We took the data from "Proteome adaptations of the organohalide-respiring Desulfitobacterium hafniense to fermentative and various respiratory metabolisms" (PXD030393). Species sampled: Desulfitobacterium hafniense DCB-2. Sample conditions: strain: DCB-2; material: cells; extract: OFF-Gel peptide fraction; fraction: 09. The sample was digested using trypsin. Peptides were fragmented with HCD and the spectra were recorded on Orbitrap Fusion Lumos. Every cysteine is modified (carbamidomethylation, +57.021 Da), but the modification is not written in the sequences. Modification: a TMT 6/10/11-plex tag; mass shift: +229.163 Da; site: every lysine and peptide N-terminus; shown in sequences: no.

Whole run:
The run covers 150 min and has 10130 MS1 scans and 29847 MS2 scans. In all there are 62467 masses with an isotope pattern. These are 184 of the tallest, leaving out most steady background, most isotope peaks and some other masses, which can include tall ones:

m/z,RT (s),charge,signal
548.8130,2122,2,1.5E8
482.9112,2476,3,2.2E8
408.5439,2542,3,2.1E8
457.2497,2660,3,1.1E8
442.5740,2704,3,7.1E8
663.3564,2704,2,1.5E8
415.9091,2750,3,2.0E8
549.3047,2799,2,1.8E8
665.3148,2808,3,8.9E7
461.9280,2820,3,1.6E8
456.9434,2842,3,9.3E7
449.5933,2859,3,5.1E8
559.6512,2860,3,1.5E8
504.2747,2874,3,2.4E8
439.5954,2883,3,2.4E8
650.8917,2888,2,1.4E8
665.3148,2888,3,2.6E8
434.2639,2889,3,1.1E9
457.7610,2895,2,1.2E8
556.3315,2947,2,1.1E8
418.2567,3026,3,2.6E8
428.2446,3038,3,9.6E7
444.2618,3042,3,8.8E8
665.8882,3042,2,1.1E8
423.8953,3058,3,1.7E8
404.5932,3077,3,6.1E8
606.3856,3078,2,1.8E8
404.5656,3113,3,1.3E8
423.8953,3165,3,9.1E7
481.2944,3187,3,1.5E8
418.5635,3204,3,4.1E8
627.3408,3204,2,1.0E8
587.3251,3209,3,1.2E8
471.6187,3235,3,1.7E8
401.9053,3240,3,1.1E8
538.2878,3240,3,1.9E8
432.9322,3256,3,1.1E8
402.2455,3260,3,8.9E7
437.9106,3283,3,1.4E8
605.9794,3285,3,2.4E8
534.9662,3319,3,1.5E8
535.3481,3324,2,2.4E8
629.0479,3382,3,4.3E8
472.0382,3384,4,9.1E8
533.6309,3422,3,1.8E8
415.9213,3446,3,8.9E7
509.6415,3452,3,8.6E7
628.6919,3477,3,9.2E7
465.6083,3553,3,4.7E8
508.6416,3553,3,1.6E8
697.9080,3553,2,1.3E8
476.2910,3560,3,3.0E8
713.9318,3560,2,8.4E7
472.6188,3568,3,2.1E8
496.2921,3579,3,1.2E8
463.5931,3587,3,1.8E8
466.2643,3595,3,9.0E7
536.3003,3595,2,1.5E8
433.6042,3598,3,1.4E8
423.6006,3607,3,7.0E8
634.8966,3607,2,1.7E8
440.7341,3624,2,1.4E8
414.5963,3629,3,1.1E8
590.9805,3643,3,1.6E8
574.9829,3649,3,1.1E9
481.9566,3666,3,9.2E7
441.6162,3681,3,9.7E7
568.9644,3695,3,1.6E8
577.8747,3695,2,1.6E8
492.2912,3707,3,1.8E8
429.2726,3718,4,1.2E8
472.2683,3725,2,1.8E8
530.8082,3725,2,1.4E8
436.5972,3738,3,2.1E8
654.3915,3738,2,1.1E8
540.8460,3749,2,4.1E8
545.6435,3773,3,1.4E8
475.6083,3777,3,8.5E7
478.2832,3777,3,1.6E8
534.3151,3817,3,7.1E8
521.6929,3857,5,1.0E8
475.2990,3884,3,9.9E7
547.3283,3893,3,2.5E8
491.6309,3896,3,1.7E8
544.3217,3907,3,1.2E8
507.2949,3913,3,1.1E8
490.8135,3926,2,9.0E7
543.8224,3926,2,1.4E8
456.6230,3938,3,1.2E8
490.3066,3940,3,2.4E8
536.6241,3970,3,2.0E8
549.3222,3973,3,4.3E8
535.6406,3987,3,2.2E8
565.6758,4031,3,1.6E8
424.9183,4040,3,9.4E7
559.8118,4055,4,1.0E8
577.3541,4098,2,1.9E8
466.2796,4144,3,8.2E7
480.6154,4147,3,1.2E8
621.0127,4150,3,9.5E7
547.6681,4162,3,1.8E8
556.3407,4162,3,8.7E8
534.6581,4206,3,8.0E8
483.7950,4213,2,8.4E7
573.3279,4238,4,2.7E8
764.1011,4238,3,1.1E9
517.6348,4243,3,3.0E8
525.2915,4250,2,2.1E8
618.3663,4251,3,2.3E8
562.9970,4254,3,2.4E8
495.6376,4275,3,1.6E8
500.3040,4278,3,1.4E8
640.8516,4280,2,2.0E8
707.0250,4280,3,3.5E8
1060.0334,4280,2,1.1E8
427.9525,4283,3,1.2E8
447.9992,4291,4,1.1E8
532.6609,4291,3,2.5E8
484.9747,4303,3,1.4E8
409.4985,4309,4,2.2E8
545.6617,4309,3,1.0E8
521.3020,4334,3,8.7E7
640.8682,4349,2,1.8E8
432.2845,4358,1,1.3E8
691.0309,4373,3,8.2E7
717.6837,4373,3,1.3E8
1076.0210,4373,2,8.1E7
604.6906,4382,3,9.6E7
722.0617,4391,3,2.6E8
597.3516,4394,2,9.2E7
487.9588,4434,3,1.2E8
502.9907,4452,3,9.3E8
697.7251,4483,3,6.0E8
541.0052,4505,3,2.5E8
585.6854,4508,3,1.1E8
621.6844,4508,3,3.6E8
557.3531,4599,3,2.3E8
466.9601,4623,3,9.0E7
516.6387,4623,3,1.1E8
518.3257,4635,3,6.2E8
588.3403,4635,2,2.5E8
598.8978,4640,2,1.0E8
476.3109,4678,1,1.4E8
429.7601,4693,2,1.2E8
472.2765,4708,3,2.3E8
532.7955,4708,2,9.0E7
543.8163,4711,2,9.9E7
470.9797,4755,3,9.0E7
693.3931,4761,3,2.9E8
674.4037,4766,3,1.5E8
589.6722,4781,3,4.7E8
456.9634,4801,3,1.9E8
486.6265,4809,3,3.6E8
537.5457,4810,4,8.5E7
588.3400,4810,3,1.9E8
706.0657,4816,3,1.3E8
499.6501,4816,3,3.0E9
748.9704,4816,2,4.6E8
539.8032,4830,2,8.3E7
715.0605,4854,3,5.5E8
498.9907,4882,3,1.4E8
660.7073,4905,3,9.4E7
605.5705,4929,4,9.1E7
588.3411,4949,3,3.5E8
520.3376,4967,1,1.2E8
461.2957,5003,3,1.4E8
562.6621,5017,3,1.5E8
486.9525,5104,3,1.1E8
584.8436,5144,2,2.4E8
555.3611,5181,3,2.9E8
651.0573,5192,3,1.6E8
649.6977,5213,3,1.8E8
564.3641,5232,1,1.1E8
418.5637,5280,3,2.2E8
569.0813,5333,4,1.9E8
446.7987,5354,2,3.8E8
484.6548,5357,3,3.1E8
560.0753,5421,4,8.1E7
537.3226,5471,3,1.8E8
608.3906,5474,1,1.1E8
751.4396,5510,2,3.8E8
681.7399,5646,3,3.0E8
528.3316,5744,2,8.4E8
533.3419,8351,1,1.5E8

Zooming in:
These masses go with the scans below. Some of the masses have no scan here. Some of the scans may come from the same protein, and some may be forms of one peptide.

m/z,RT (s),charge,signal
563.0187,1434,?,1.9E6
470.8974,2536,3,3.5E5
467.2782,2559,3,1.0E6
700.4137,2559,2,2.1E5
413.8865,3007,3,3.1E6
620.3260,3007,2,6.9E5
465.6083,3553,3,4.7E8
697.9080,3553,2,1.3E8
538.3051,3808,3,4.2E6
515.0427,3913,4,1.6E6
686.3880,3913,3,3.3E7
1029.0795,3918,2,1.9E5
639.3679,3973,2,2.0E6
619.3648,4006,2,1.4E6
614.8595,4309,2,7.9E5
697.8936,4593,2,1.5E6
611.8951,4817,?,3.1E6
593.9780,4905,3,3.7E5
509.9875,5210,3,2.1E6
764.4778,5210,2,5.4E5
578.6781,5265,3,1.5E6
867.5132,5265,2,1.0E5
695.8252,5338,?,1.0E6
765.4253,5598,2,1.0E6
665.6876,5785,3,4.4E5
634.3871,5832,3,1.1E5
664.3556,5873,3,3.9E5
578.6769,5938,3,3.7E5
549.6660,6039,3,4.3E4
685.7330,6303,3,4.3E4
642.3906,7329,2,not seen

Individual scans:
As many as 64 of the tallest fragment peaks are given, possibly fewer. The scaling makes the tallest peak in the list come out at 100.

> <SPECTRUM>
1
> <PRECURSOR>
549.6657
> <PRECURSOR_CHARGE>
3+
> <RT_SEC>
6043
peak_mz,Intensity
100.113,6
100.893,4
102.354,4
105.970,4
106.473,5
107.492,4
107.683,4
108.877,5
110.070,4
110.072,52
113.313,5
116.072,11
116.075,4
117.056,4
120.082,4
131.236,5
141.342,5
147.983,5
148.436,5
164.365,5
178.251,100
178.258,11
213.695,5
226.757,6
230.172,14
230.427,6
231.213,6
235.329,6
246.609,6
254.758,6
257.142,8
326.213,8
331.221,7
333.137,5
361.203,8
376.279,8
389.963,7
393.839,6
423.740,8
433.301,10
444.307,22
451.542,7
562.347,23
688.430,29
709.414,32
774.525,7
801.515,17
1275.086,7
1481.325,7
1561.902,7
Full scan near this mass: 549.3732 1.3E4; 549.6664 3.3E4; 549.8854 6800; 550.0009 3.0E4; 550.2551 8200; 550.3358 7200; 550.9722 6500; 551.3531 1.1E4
Likeliest peptide: TLPFLHFEGK
Match confidence: 99%
Not ruled out: none found
Peak annotations: imm(H) 110.072, y4 709.414, b4 688.430, y3 562.347, b2 444.307, b5 801.515, whole tag 230.172, y2 433.301, y5++ 423.740, y1 376.279, b1 331.221, imm(F) 120.082

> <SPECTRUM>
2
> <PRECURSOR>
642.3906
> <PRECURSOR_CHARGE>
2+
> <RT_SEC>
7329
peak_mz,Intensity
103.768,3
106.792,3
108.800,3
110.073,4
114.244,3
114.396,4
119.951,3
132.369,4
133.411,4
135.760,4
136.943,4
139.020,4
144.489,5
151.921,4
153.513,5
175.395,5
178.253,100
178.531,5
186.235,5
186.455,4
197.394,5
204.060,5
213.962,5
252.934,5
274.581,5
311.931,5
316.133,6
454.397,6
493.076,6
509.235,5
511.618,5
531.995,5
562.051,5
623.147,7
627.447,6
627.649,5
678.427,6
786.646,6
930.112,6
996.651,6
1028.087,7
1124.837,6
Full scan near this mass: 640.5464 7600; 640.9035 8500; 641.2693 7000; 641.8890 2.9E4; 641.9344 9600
Likeliest peptide: not identified

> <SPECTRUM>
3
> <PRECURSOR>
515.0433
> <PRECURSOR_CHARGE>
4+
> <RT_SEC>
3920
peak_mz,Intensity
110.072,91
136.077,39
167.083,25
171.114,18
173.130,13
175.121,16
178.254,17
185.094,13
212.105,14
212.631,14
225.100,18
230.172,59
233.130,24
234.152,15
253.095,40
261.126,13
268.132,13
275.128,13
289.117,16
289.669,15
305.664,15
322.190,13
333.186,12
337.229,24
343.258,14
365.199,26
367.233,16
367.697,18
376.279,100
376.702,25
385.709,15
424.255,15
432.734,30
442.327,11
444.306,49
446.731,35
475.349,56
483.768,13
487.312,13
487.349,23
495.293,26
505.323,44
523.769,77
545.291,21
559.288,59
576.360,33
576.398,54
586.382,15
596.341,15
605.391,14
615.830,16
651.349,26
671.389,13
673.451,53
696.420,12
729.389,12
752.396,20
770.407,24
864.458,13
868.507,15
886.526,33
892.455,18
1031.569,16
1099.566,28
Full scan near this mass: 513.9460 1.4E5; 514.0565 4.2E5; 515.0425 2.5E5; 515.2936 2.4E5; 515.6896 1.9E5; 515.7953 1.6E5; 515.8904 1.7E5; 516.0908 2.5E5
Likeliest peptide: HGATSSLTDPSTPTVK
Match confidence: 99%
Not ruled out: none found
Peak annotations: y1 376.279, imm(H) 110.072, whole tag 230.172, y2 475.349, y3 576.398, y4 673.451, b9 1099.566, b3 495.293, b6-H2O++ 376.702, b6 770.407, y4++ 337.229, b6-H2O 752.396, b1 367.233, b4-H2O++ 289.669, b2 424.255, b4 596.341, b6++ 385.709, b2++ 212.631, b8-H2O++ 483.768, b5-H2O++ 333.186

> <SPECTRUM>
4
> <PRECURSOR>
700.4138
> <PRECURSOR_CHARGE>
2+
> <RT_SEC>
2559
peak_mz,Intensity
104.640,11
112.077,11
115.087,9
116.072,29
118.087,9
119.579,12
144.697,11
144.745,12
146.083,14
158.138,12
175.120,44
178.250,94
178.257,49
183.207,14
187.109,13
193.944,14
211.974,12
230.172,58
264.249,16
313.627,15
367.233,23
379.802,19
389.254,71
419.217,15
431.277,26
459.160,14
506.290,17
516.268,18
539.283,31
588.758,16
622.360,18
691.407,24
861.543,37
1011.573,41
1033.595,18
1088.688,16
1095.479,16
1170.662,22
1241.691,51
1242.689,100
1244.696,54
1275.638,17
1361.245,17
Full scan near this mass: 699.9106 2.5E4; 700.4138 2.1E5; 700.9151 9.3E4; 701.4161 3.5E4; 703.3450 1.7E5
Likeliest peptide: HGDKDTLR
Match confidence: 85%
Not ruled out: other (prob. 15%)
Peak annotations: y3 389.254, whole tag 230.172, y1 175.120, b5 1011.573, y5 861.543, b3 539.283, y5++ 431.277, prec-H2O++ 691.407, b1 367.233, y7 1033.595, b5++ 506.290

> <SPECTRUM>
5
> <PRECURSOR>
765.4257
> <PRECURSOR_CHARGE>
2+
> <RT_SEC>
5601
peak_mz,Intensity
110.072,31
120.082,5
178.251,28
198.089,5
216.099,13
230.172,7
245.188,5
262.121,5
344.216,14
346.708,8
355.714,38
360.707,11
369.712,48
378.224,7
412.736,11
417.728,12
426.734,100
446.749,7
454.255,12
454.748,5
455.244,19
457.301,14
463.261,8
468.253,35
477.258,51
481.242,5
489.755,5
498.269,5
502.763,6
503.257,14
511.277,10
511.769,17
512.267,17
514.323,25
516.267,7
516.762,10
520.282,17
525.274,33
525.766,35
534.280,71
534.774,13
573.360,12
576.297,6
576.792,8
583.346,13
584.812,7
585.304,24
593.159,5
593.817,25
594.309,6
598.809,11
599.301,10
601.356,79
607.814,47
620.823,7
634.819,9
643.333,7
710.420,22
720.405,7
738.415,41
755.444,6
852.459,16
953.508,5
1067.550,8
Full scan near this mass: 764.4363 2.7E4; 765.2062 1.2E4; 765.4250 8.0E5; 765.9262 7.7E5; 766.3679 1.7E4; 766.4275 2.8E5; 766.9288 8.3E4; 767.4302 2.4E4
Likeliest peptide: NLGSHNTNFALL
Match confidence: 99%
Not ruled out: none found
Peak annotations: b6++ 426.734, b4 601.356, b8++ 534.280, b7++ 477.258, b9++ 607.814, b5 738.415, b8-NH3++ 525.766, b7-H2O++ 468.253, b8-H2O++ 525.274, imm(H) 110.072, y11++ 593.817, b3 514.323, y11-NH3++ 585.304, a5 710.420, b6 852.459, b2 457.301, b1 344.216, b4-H2O 583.346, int(NT) 216.099, a4 573.360, b6-H2O++ 417.728, b9-H2O++ 598.809, b9-NH3++ 599.301, b10-NH3++ 634.819, b8 1067.550, b5-H2O 720.405, whole tag 230.172, b10++ 643.333, y11-H2O++ 584.812, int(NF) 262.121, y2 245.188, int(NT-H2O) 198.089, imm(F) 120.082, b7 953.508

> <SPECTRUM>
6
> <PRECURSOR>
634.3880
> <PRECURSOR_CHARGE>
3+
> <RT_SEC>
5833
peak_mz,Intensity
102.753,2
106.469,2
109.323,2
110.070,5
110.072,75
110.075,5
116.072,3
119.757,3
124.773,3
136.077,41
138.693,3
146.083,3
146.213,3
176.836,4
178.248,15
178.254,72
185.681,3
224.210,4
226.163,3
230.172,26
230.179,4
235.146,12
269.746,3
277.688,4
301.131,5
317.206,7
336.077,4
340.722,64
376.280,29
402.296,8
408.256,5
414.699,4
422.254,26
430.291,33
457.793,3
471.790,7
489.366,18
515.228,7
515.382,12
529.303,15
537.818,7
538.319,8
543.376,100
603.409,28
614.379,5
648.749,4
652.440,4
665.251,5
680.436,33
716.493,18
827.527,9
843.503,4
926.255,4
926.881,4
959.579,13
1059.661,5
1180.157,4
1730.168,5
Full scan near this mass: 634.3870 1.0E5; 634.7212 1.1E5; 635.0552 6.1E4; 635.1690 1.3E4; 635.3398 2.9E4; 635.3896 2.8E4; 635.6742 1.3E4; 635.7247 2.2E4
Likeliest peptide: SLIHYVDQINLK
Match confidence: 99%
Not ruled out: none found
Peak annotations: b3 543.376, imm(H) 110.072, b4++ 340.722, imm(Y) 136.077, b2 430.291, b4 680.436, y1 376.280, y3 603.409, whole tag 230.172, b5++ 422.254, y4 716.493, y2 489.366, b7++ 529.303, y6 959.579, a3 515.382, y5-NH3 827.527, a2 402.296, b6++ 471.790, int(HYVD) 515.228, b1 317.206, int(HY) 301.131, a4 652.440, b5 843.503

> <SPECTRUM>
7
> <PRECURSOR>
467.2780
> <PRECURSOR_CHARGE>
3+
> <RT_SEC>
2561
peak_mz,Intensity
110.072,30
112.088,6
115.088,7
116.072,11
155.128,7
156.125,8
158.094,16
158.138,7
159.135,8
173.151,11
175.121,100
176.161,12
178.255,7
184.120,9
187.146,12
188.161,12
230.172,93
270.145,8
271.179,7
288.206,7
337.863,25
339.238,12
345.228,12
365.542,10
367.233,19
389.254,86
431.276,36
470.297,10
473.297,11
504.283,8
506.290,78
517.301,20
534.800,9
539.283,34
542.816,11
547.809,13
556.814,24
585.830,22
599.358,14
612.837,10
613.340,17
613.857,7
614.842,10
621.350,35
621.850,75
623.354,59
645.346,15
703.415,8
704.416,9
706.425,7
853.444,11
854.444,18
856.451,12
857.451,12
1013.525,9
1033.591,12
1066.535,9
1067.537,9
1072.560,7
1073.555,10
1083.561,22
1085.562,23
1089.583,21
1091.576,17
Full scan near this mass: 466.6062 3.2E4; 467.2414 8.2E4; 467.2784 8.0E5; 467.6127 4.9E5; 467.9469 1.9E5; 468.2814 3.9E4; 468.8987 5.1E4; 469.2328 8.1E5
The same neutral mass as scan 4, in a different charge state and at about the same time. Shared peaks include that scan's b1, b3, b5++, y1, y3, y5++ and y7.
Likeliest peptide: HGDKDTLR
Match confidence: 99%
Not ruled out: none found
Peak annotations: y1 175.121, whole tag 230.172, y3 389.254, b5++ 506.290, y5++ 431.276, b3 539.283, imm(H) 110.072, b6++ 556.814, y7++ 517.301, b1 367.233, y1-NH3 158.094, int(GDKD) 645.346, b6-H2O++ 547.809, a1 339.238, y7 1033.591, int(DK) 473.297, b1++ 184.120, b3++ 270.145, y4 504.283, y2 288.206, y2-NH3 271.179, imm(R-NH3) 112.088

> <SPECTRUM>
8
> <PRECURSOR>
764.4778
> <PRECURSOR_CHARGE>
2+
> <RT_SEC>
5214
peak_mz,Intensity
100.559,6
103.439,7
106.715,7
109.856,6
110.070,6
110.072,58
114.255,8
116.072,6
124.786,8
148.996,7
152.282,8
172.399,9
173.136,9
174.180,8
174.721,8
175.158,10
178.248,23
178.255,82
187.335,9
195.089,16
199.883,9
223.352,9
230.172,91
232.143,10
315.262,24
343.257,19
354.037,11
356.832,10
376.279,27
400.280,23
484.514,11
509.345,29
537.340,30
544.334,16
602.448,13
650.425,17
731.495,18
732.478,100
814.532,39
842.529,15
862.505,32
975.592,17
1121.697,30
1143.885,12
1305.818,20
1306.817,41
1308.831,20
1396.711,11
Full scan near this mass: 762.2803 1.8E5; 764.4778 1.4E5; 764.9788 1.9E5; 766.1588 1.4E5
Likeliest peptide: IGHLM(+15.99)EILK
Match confidence: 99%
Not ruled out: none found
Peak annotations: prec-CH4SO++ 732.478, whole tag 230.172, imm(H) 110.072, y5-CH4SO 814.532, b6-CH4SO 862.505, b3 537.340, y8-CH4SO 1121.697, a3 509.345, y1 376.279, a1 315.262, b2 400.280, b1 343.257, y4 731.495, b7-CH4SO 975.592, b4 650.425, y3 602.448

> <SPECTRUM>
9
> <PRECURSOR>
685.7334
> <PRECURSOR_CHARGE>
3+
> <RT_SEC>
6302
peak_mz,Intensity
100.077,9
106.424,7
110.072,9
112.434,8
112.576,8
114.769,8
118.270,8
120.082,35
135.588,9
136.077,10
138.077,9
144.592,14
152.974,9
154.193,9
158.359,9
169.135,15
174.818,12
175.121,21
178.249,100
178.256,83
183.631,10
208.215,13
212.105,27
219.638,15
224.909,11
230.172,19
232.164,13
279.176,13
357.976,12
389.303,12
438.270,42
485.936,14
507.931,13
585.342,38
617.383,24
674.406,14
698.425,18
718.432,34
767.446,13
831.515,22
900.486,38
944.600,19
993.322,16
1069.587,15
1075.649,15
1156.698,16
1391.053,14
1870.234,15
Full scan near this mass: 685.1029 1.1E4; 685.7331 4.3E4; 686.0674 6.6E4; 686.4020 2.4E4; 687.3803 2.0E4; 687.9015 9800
Likeliest peptide: AHFLSDPNLITPVFVR
Match confidence: 99%
Not ruled out: none found
Peak annotations: b2 438.270, b6 900.486, b3 585.342, imm(F) 120.082, y6 718.432, y5 617.383, y7 831.515, y1 175.121, whole tag 230.172, y8 944.600, b4 698.425, b2++ 219.638, b5-H2O 767.446, imm(H) 110.072

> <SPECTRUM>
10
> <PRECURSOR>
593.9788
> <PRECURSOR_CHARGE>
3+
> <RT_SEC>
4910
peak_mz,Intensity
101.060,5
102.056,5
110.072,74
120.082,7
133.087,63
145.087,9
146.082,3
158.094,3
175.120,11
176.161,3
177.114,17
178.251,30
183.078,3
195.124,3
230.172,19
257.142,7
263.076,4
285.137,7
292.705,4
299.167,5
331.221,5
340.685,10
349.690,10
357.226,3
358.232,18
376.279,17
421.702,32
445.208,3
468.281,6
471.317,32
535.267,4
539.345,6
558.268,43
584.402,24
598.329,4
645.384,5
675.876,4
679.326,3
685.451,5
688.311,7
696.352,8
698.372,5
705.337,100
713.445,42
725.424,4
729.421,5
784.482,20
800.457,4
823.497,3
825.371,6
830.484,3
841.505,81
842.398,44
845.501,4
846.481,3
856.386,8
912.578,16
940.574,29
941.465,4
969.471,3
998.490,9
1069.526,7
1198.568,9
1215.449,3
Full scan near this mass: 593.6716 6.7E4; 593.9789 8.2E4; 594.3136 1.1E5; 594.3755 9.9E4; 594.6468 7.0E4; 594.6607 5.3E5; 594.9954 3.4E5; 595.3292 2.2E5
Likeliest peptide: THETLLCGPYFGR
Match confidence: 99%
Not ruled out: none found
Peak annotations: imm(H) 110.072, whole tag 230.172, y1 175.120, b4++ 349.690, b4-H2O++ 340.685, y6 696.352, y7 856.386, imm(F) 120.082, b2 468.281, b3++ 299.167, b4 698.372, imm(E) 102.056, b1 331.221, y6-NH3 679.326, y8 969.471, y1-NH3 158.094

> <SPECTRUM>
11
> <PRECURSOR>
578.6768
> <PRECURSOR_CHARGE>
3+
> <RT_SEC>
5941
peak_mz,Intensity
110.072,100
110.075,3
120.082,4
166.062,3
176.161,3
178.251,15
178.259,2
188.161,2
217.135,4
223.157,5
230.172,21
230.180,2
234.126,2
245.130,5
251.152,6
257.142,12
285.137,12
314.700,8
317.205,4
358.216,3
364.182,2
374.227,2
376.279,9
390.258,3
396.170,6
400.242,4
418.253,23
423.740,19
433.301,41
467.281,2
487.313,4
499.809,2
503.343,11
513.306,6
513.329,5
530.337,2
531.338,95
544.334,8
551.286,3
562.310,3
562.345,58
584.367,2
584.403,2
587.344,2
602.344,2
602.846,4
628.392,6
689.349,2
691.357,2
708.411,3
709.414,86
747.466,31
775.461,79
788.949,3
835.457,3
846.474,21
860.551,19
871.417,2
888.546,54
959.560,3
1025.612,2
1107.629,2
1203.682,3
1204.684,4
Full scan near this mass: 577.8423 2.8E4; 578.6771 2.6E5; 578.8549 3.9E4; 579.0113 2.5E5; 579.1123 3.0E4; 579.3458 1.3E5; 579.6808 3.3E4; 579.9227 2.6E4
Compared with scan 1, the neutral mass is about 87.03 Da heavier. Shared peaks include that scan's y1, y2, y3, y4 and y5++. Moved by the same mass: scan 1's b1 to 418.253 (b2 here), b2 to 531.338 (b3 here), b4 to 775.461 (b5 here), b5 to 888.546 (b6 here).
Likeliest peptide: STLPFLHFEGK
Match confidence: 99%
Not ruled out: none found
Peak annotations: imm(H) 110.072, b3 531.338, y4 709.414, b5 775.461, y3 562.345, b6 888.546, y2 433.301, a5 747.466, b2 418.253, whole tag 230.172, y5 846.474, a6 860.551, y5++ 423.740, int(HF-CO) 257.142, int(HF) 285.137, a3 503.343, y1 376.279, y3-H2O 544.334, int(LH) 251.152, b4 628.392, b7++ 513.306, int(LH-CO) 223.157, int(PF) 245.130, b3-H2O 513.329, b1 317.205, b2-H2O 400.242, y8 M+1 1204.684, int(PF-CO) 217.135, imm(F) 120.082, y6 959.560, a2 390.258, y8 1203.682, int(LPF) 358.216, b7 1025.612, y8++ 602.344

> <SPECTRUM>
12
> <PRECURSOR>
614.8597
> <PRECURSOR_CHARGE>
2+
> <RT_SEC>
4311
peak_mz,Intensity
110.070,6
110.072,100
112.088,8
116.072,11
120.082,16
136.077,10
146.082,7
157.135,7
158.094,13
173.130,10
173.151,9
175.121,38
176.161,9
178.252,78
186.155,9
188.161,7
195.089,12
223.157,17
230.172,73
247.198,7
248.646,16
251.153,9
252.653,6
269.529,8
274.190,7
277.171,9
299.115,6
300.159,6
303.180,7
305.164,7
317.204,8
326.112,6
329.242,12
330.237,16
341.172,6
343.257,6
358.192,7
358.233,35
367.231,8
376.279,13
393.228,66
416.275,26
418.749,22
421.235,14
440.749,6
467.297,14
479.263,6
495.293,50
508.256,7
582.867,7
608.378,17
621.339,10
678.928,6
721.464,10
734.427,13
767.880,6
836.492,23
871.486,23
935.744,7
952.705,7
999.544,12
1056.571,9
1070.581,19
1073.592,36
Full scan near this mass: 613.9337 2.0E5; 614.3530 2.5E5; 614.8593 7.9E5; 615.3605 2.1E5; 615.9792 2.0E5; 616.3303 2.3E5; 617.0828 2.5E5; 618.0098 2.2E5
Likeliest peptide: QHIIDAFR
Match confidence: 99%
Not ruled out: none found
Peak annotations: imm(H) 110.072, whole tag 230.172, y3 393.228, b2 495.293, y1 175.121, b1 358.233, b5 836.492, y7 871.486, b5++ 418.749, int(HI-CO) 223.157, b3 608.378, a1 330.237, imm(F) 120.082, a2 467.297, y6 734.427, y1-NH3 158.094, y5 621.339, b4 721.464, int(HI) 251.153, imm(R-NH3) 112.088, y4 508.256, y2-NH3 305.164, int(HIID) 479.263, int(IDA) 300.159

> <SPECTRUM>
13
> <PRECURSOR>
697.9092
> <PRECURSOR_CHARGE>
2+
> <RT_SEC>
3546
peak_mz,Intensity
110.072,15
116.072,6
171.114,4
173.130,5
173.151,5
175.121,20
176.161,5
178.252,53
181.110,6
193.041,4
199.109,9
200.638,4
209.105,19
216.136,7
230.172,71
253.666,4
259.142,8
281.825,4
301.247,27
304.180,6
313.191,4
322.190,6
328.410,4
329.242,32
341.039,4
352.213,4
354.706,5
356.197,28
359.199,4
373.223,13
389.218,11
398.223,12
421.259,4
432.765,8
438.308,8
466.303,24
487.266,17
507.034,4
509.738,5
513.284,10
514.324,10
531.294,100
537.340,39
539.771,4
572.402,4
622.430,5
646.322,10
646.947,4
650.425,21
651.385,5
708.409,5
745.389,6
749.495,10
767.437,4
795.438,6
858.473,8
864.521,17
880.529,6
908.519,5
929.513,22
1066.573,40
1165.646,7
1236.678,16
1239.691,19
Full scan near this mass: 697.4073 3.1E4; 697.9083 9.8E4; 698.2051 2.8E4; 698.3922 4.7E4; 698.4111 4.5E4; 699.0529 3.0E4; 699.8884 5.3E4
Likeliest peptide: VHAIVN(+0.98)GTPTR
Match confidence: 99%
Not ruled out: none found
Peak annotations: y5 531.294, whole tag 230.172, y10 1066.573, b3 537.340, b1 329.242, y3-NH3 356.197, a1 301.247, b2 466.303, y9 929.513, b4 650.425, y1 175.121, int(HA) 209.105, b6 864.521, imm(H) 110.072, y3 373.223, y5-H2O 513.284, b5 749.495, y6 646.322, int(TP) 199.109, y2-NH3 259.142, y8 858.473, a2 438.308, b6++ 432.765, y7 745.389, int(HAI) 322.190, int(HA-CO) 181.110, a4 622.430, int(HAIV) 421.259, int(TP-CO) 171.114

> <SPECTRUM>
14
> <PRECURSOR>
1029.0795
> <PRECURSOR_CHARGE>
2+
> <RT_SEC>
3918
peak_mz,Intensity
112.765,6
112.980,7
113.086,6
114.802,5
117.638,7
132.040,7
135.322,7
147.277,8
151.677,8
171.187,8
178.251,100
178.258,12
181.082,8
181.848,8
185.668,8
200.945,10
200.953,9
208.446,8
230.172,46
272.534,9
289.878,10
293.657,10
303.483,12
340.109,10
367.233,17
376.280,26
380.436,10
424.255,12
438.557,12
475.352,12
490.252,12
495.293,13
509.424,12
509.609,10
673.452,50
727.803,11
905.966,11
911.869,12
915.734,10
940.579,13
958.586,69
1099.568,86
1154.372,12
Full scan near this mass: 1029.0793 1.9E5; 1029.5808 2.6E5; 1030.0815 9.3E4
The same neutral mass as scan 3, in a different charge state and at about the same time. The peaks in common include that scan's b1, b2, b3, b9, y1, y2 and y4.
Likeliest peptide: HGATSSLTDPSTPTVK
Match confidence: 90%
Not ruled out: none found
Peak annotations: b9 1099.568, y7 958.586, y4 673.452, whole tag 230.172, y1 376.280, b1 367.233, y7-H2O 940.579, b3 495.293, b2 424.255, y2 475.352

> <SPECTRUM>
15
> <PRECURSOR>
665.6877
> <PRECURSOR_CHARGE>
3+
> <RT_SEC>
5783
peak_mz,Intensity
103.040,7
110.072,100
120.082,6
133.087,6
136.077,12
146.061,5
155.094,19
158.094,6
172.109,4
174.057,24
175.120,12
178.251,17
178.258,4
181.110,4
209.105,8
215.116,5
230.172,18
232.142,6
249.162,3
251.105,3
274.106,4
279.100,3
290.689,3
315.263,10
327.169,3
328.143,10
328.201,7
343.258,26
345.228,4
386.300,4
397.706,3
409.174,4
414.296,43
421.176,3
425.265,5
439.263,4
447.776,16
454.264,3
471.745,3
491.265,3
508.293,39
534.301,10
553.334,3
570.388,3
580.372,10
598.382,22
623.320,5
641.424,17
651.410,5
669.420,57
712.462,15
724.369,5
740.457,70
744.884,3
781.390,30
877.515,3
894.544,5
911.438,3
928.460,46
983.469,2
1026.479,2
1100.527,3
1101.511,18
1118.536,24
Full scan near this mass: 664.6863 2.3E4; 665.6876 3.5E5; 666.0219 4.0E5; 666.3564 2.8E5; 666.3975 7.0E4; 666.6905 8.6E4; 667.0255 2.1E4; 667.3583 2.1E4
Likeliest peptide: LAPSAAHW(+3.99)FGTDYLGR
Match confidence: 90%
Not ruled out: none found
Peak annotations: imm(H) 110.072, b6 740.457, b5 669.420, y8 928.460, b2 414.296, y4 508.293, y7 781.390, b1 343.258, y9 1118.536, b4 598.382, whole tag 230.172, y9-NH3 1101.511, a5 641.424, a6 712.462, imm(Y) 136.077, y1 175.120, b8++ 534.301, a1 315.263, b4-H2O 580.372, int(HW(+3.99)) 328.143, int(AH) 209.105, y3-NH3 328.201, y1-NH3 158.094, imm(F) 120.082, y2 232.142, y6 724.369, y2-NH3 215.116, b5-H2O 651.410, y5 623.320, a2 386.300, int(AH-CO) 181.110, b7++ 439.263, int(GTD) 274.106, y3 345.228, y8-NH3 911.438, a4 570.388, int(DY-CO) 251.105, int(APSA) 327.169, int(FGTD) 421.176, b7 877.515, y9-H2O 1100.527, y4-NH3 491.265, int(DY) 279.100

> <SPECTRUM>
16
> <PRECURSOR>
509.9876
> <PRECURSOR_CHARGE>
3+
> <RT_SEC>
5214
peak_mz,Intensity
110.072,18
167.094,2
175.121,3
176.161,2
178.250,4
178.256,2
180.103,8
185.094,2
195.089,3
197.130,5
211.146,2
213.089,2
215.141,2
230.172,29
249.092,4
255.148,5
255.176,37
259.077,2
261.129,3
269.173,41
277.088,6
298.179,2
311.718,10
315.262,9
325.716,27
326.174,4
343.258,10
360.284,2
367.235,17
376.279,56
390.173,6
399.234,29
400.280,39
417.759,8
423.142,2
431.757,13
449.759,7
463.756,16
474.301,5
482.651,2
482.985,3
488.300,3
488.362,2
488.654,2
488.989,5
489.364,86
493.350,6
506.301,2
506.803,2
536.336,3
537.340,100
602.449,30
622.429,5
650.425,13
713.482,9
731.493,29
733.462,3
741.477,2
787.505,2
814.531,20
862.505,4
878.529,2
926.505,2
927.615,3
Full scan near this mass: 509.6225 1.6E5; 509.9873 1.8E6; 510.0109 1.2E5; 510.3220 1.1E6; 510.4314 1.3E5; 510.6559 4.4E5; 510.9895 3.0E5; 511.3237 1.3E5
The same neutral mass as scan 8, in a different charge state and at about the same time. Recurring here: scan 8's b1, b2, b3, b4, y1, y3 and y4.
Likeliest peptide: IGHLM(+15.99)EILK
Match confidence: 99%
Not ruled out: none found
Peak annotations: b3 537.340, y2 489.364, y1 376.279, b3++ 269.173, b2 400.280, y3 602.449, b5++ 399.234, whole tag 230.172, y4 731.493, b4++ 325.716, y5-CH4SO 814.531, imm(H) 110.072, b6++ 463.756, b4 650.425, b1 343.258, a1 315.262, y4-H2O 713.482, int(LM(+15.99)E) 390.173, int(M(+15.99)E) 277.088, a4 622.429, b6-CH4SO 862.505, int(M(+15.99)E-CO) 249.092, int(LM(+15.99)) 261.129, y6-CH4SO 927.615, b5-CH4SO 733.462, int(GH) 195.089, y5 878.529, int(M(+15.99)E-H2O) 259.077, b6 926.505, prec-CH4SO+++ 488.654, int(GH-CO) 167.094

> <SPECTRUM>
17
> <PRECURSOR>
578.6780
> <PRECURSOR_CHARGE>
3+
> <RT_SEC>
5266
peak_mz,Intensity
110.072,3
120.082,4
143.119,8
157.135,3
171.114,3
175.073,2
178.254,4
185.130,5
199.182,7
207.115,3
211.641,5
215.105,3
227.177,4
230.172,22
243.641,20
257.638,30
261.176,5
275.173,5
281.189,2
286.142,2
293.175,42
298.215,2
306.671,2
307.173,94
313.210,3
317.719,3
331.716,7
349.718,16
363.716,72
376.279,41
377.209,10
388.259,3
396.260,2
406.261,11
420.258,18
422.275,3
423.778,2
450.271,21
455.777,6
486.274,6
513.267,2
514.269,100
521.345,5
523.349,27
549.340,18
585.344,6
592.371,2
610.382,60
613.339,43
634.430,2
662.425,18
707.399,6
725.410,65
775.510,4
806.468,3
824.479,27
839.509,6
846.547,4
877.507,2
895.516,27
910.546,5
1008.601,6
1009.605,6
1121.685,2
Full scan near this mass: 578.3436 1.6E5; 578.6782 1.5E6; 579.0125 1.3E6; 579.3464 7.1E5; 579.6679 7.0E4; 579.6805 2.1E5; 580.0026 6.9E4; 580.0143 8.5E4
Likeliest peptide: M(+15.99)HVLIAVDSFK
Match confidence: 99%
Not ruled out: none found
Peak annotations: b2 514.269, b3++ 307.173, b4++ 363.716, y4 725.410, y3 610.382, b3 613.339, y1 376.279, b2++ 257.638, y2 523.349, y6 895.516, y5 824.479, whole tag 230.172, b2-CH4SO 450.271, b3-CH4SO 549.340, b4-CH4SO 662.425, b5++ 420.258, b1 377.209, int(AV-CO) 143.119, int(LI-CO) 199.182, a2 486.274, y7 M+1 1009.605, b6++ 455.777, y7 1008.601, a3 585.344, y4-H2O 707.399, b5 839.509, int(IA) 185.130, b6 910.546, b5-CH4SO 775.510, b6-CH4SO 846.547, imm(F) 120.082, int(LI) 227.177, int(VD) 215.105, int(AV) 171.114, y5-H2O 806.468, imm(H) 110.072, int(IA-CO) 157.135, int(AVD) 286.142, y8 1121.685, int(LIA) 298.215, y3-H2O 592.371, y6-H2O 877.507

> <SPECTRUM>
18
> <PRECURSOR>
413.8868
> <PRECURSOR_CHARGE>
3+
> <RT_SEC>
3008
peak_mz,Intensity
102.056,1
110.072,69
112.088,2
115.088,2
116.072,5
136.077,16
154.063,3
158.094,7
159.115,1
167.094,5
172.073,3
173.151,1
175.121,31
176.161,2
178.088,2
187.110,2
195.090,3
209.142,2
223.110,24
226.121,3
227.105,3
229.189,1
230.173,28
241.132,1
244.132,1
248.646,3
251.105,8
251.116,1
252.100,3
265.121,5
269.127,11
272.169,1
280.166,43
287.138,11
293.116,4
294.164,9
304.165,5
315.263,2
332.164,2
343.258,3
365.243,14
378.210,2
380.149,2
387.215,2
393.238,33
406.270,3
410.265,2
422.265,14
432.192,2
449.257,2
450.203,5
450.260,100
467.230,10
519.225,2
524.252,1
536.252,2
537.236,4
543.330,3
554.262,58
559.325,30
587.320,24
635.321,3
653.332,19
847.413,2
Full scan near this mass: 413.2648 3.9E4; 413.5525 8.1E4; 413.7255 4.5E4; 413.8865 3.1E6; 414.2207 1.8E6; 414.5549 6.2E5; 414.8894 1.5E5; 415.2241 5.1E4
Likeliest peptide: YGHVSYER
Match confidence: 99%
Not ruled out: none found
Peak annotations: b2 450.260, imm(H) 110.072, y4 554.262, b1 393.238, y1 175.121, a3 559.325, whole tag 230.173, int(SY-CO) 223.110, b3 587.320, y5 653.332, imm(Y) 136.077, a1 365.243, a2 422.265, y2-NH3 287.138, y3 467.230, b3++ 294.164, int(SY) 251.105, y1-NH3 158.094, y2 304.165, y3-NH3 450.203, int(YE-CO) 265.121, int(GH-CO) 167.094, int(YE) 293.116, y4-NH3 537.236, y5-H2O 635.321, int(GH) 195.090, y4-H2O 536.252, b5-H2O++ 378.210, imm(R-NH3) 112.088, int(SYE) 380.149, y7 847.413, b5++ 387.215, int(VS) 187.110, imm(E) 102.056, int(VS-CO) 159.115

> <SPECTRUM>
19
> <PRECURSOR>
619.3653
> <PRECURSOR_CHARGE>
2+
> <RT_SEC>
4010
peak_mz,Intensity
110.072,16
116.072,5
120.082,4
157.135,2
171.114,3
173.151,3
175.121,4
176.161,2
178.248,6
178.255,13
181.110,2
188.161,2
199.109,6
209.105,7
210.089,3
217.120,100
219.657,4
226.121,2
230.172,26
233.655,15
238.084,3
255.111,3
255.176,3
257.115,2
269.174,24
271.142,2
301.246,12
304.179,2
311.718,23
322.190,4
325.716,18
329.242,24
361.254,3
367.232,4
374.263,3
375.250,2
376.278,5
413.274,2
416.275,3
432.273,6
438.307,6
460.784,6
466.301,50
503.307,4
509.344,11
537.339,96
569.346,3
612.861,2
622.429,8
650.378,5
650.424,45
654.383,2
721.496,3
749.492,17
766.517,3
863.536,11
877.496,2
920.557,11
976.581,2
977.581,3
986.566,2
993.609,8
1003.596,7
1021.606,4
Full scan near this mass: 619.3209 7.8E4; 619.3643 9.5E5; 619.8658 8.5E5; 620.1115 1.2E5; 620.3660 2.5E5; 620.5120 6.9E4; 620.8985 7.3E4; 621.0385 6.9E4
Compared with scan 13, this peptide measures about 157.09 Da lighter. The peaks in common include that scan's b1, b2, b3, b4 and b5.
Likeliest peptide: VHAIVNGTPT
Match confidence: 99%
Not ruled out: none found
Peak annotations: y2 217.120, b3 537.339, b2 466.301, b4 650.424, whole tag 230.172, b1 329.242, b5 749.492, imm(H) 110.072, a1 301.246, a3 509.344, b7 920.557, b6 863.536, a4 622.429, a8 993.609, b8-H2O 1003.596, int(HA) 209.105, y2-H2O 199.109, b6++ 432.273, a2 438.307, b7++ 460.784, int(HAI) 322.190, b8 1021.606, a5 721.496, int(HA-CO) 181.110, b5++ 375.250, int(VNG) 271.142

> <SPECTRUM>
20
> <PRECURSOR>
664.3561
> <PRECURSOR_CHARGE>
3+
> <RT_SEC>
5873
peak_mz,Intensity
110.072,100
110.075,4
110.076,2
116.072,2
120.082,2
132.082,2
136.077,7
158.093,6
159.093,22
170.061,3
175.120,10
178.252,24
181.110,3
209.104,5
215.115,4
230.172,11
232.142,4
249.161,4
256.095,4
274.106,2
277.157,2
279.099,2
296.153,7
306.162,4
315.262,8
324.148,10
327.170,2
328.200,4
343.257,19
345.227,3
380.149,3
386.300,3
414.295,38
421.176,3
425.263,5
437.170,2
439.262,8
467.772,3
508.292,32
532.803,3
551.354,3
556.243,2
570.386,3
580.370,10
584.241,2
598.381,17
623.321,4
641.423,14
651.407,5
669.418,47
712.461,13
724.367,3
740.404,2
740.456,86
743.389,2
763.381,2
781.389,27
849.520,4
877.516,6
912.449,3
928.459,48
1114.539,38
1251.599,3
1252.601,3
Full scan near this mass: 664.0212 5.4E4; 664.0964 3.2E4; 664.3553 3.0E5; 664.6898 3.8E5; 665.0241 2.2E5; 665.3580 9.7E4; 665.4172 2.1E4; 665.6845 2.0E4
Against scan 15, this peptide measures about 3.99 Da lighter. Shared peaks include scan 15's y1, y2, y3, y4, y5, y6, y7 and y8. Moved by the same mass: that scan's y9 to 1114.539.
Likeliest peptide: LAPSAAHWFGTDYLGR
Match confidence: 99%
Not ruled out: none found
Peak annotations: imm(H) 110.072, b6 740.456, y8 928.459, b5 669.418, b2 414.295, y9 1114.539, y4 508.292, y7 781.389, imm(W) 159.093, b1 343.257, b4 598.381, a5 641.423, a6 712.461, whole tag 230.172, b4-H2O 580.370, y1 175.120, int(HW) 324.148, b7++ 439.262, a1 315.262, int(HW-CO) 296.153, imm(Y) 136.077, y1-NH3 158.093, b7 877.516, int(AH) 209.104, b5-H2O 651.407, y2-NH3 215.115, y2 232.142, a7 849.520, y5 623.321, int(GTD-H2O) 256.095, int(YL-CO) 249.161, y3-NH3 328.200, y3 345.227, y6 724.367, y10 M+1 1252.601, int(AH-CO) 181.110, a2 386.300, int(FGTD) 421.176, a4 570.386, y10 1251.599, int(TDY) 380.149, imm(F) 120.082, int(DY) 279.099, int(YL) 277.157, y7-H2O 763.381, int(GTDY) 437.170, int(APSA) 327.170, int(GTD) 274.106

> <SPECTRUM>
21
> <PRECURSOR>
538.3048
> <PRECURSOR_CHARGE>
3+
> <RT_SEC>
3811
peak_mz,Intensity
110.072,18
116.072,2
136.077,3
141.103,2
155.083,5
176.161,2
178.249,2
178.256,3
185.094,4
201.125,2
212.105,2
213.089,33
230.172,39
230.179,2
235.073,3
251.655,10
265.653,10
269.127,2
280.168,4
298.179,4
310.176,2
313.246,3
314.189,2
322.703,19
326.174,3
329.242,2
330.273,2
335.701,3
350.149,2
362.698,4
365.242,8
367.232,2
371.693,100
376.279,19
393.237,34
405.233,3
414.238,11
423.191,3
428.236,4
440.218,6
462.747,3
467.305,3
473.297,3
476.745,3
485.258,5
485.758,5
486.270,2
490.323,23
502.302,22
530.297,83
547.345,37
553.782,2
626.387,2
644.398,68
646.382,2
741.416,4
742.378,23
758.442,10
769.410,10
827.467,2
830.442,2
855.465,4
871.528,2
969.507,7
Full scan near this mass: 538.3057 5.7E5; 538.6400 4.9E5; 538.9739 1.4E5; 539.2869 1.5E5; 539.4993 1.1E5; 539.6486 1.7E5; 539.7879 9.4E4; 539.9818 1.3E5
Likeliest peptide: YHPDINPGNK
Match confidence: 99%
Not ruled out: none found
Peak annotations: b4++ 371.693, b2 530.297, y4 644.398, whole tag 230.172, y3 547.345, b1 393.237, int(PD) 213.089, b4 742.378, y2 490.323, a2 502.302, y1 376.279, y4++ 322.703, imm(H) 110.072, y5 758.442, b2++ 265.653, a1 365.242, b6 969.507, int(PDIN) 440.218, b6++ M+1 485.758, b6++ 485.258, int(PG) 155.083, b5++ 428.236, b5 855.465, int(PD-CO) 185.094, y5-NH3 741.416, int(PDI) 326.174, imm(Y) 136.077, y2-NH3 473.297, b6-NH3++ 476.745, y4-H2O 626.387, y4-NH3++ 314.189, int(NP) 212.105, int(HPD) 350.149, a5 827.467, int(NPG) 269.127, b8-NH3++ 553.782, y6 871.528

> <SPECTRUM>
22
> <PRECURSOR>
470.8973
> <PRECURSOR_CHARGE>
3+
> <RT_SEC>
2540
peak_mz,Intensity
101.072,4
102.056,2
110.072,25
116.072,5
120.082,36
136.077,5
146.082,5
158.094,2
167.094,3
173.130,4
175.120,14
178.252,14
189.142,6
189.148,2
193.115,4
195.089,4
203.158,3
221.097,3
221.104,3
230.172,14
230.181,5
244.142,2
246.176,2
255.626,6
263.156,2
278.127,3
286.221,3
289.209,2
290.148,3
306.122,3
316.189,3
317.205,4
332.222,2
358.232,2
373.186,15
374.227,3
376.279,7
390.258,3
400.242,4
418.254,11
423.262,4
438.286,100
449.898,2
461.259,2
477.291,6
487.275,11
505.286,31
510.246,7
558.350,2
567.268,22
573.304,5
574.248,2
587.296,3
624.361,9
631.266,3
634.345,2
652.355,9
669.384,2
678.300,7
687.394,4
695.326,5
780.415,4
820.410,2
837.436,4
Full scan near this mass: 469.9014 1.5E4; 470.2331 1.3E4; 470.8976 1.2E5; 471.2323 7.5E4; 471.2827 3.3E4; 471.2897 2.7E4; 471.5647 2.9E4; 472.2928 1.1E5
Likeliest peptide: STSFQGHM(+15.99)DR
Match confidence: 90%
Not ruled out: STSFQGH(+15.99)MDR (prob. 5%)
The doubt is over which residue is modified.
Peak annotations (top candidate): imm(F) 120.082, b3 505.286, imm(H) 110.072, y5-CH4SO 567.268, y3-CH4SO 373.186, y1 175.120, whole tag 230.172, b2 418.254, b3-H2O 487.275, a4 624.361, b4 652.355, y4-CH4SO 510.246, a3 477.291, y6-CH4SO 695.326, b1 317.205, b5 780.415, imm(Q) 101.072, b2-H2O 400.242, b6 837.436, a2 390.258, y2 290.148, y5 631.266, y4 574.248, a1 289.209, b4-H2O 634.345, b6-NH3 820.410, y1-NH3 158.094

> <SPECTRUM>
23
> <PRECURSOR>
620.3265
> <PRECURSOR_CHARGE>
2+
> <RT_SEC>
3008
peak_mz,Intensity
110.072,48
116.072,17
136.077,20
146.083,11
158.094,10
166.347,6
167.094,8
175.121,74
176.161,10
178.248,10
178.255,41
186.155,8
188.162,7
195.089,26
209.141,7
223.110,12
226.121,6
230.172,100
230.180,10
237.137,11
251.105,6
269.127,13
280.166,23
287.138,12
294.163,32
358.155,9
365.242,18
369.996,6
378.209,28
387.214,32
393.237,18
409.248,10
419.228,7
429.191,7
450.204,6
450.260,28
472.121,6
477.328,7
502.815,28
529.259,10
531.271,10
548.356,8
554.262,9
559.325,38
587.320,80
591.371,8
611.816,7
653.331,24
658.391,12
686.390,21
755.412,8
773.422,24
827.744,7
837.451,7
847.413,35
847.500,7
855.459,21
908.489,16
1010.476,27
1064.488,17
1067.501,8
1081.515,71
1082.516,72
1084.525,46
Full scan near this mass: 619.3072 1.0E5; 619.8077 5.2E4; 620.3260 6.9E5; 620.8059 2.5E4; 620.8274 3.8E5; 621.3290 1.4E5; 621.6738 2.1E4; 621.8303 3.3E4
Same neutral mass as scan 18, in a different charge state and at about the same time. The peaks in common include scan 18's b1, b2, b3, b5++, y1, y4, y5 and y7.
Likeliest peptide: YGHVSYER
Match confidence: 99%
Not ruled out: none found
Peak annotations: whole tag 230.172, b3 587.320, y1 175.121, imm(H) 110.072, a3 559.325, y7 847.413, b5++ 387.214, b5-H2O++ 378.209, b2 450.260, int(GH) 195.089, b5 773.422, y5 653.331, b4 686.390, imm(Y) 136.077, b1 393.237, a1 365.242, int(SY-CO) 223.110, y2-NH3 287.138, a4 658.391, int(HV) 237.137, y1-NH3 158.094, y4 554.262, int(GH-CO) 167.094, b5-H2O 755.412, prec-NH3++ 611.816, int(HV-CO) 209.141, y3-NH3 450.204, int(SY) 251.105

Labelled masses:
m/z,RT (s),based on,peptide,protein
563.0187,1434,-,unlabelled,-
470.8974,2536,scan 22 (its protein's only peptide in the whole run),STSFQGHM(+15.99)DR (site uncertain),O-antigen ligase-related domain-containing protein (B8FWJ7) (rests on one peptide)
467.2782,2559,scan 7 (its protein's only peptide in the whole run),HGDKDTLR,Circadian input-output histidine kinase CikA (B8FWP4) (rests on one peptide)
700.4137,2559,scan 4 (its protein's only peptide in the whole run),HGDKDTLR,Circadian input-output histidine kinase CikA (B8FWP4) (rests on one peptide)
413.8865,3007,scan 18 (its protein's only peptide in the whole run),YGHVSYER,glk (rests on one peptide)
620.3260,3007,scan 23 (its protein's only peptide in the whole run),YGHVSYER,glk (rests on one peptide)
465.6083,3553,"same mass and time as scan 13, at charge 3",VHAIVN(+0.98)GTPTR,rpmB
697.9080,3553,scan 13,VHAIVN(+0.98)GTPTR,rpmB
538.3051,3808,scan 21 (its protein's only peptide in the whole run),YHPDINPGNK,Chaperone DnaJ domain protein (B8FUE6) (rests on one peptide)
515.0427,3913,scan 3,HGATSSLTDPSTPTVK,FAD-dependent protein C-terminal domain-containing protein (B8G0Z9)
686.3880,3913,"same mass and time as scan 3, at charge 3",HGATSSLTDPSTPTVK,FAD-dependent protein C-terminal domain-containing protein (B8G0Z9)
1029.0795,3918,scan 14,HGATSSLTDPSTPTVK,FAD-dependent protein C-terminal domain-containing protein (B8G0Z9)
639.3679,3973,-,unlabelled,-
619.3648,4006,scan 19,VHAIVNGTPT,rpmB
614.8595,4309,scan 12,QHIIDAFR,Catalase (B8FPG7)
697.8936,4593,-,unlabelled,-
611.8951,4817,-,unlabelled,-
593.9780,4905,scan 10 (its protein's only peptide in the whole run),THETLLCGPYFGR,ATP synthase F1 subunit delta (B8FYD2) (rests on one peptide)
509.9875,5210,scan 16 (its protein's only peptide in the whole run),IGHLM(+15.99)EILK,ABC transporter ATP-binding protein (B8FVC2) (rests on one peptide)
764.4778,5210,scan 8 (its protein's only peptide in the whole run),IGHLM(+15.99)EILK,ABC transporter ATP-binding protein (B8FVC2) (rests on one peptide)
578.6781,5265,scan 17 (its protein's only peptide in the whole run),M(+15.99)HVLIAVDSFK,Glycerate kinase (B8G2F9) (rests on one peptide)
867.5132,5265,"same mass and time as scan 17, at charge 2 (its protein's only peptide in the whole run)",M(+15.99)HVLIAVDSFK,Glycerate kinase (B8G2F9) (rests on one peptide)
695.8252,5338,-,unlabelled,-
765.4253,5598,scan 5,NLGSHNTNFALL,FAD-dependent protein C-terminal domain-containing protein (B8G0Z9)
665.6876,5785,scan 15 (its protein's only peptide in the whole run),LAPSAAHW(+3.99)FGTDYLGR,Binding-protein-dependent transport systems inner membrane component (B8G212) (rests on one peptide)
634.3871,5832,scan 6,SLIHYVDQINLK,FAD-dependent protein C-terminal domain-containing protein (B8G0Z9)
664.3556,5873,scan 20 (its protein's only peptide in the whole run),LAPSAAHWFGTDYLGR,Binding-protein-dependent transport systems inner membrane component (B8G212) (rests on one peptide)
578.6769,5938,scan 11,STLPFLHFEGK,"CO dehydrogenase/acetyl-CoA synthase delta subunit, TIM barrel (B8FX98)"
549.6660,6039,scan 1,TLPFLHFEGK,"CO dehydrogenase/acetyl-CoA synthase delta subunit, TIM barrel (B8FX98)"
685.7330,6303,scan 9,AHFLSDPNLITPVFVR,Catalase (B8FPG7)
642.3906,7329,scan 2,unlabelled,-

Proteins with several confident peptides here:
- Scans 1 and 11: 2 peptides of CO dehydrogenase/acetyl-CoA synthase delta subunit, TIM barrel (Dhaf_2793, B8FX98). These scans cover residues 39-49 of its 322 residues.
- Scans 3, 5, 6 and 14: 3 peptides of FAD-dependent protein C-terminal domain-containing protein (Dhaf_1155, B8G0Z9). These scans cover residues 109-136 and 309-320 of its 477 residues.
- Scans 9 and 12: 2 peptides of Catalase (Dhaf_1646, B8FPG7). These scans cover residues 95-110 and 464-471 of its 684 residues.
- Scans 13 and 19: 2 peptides of Large ribosomal subunit protein bL28 (rpmB, B8FS67). These scans cover residues 36-46 of its 63 residues.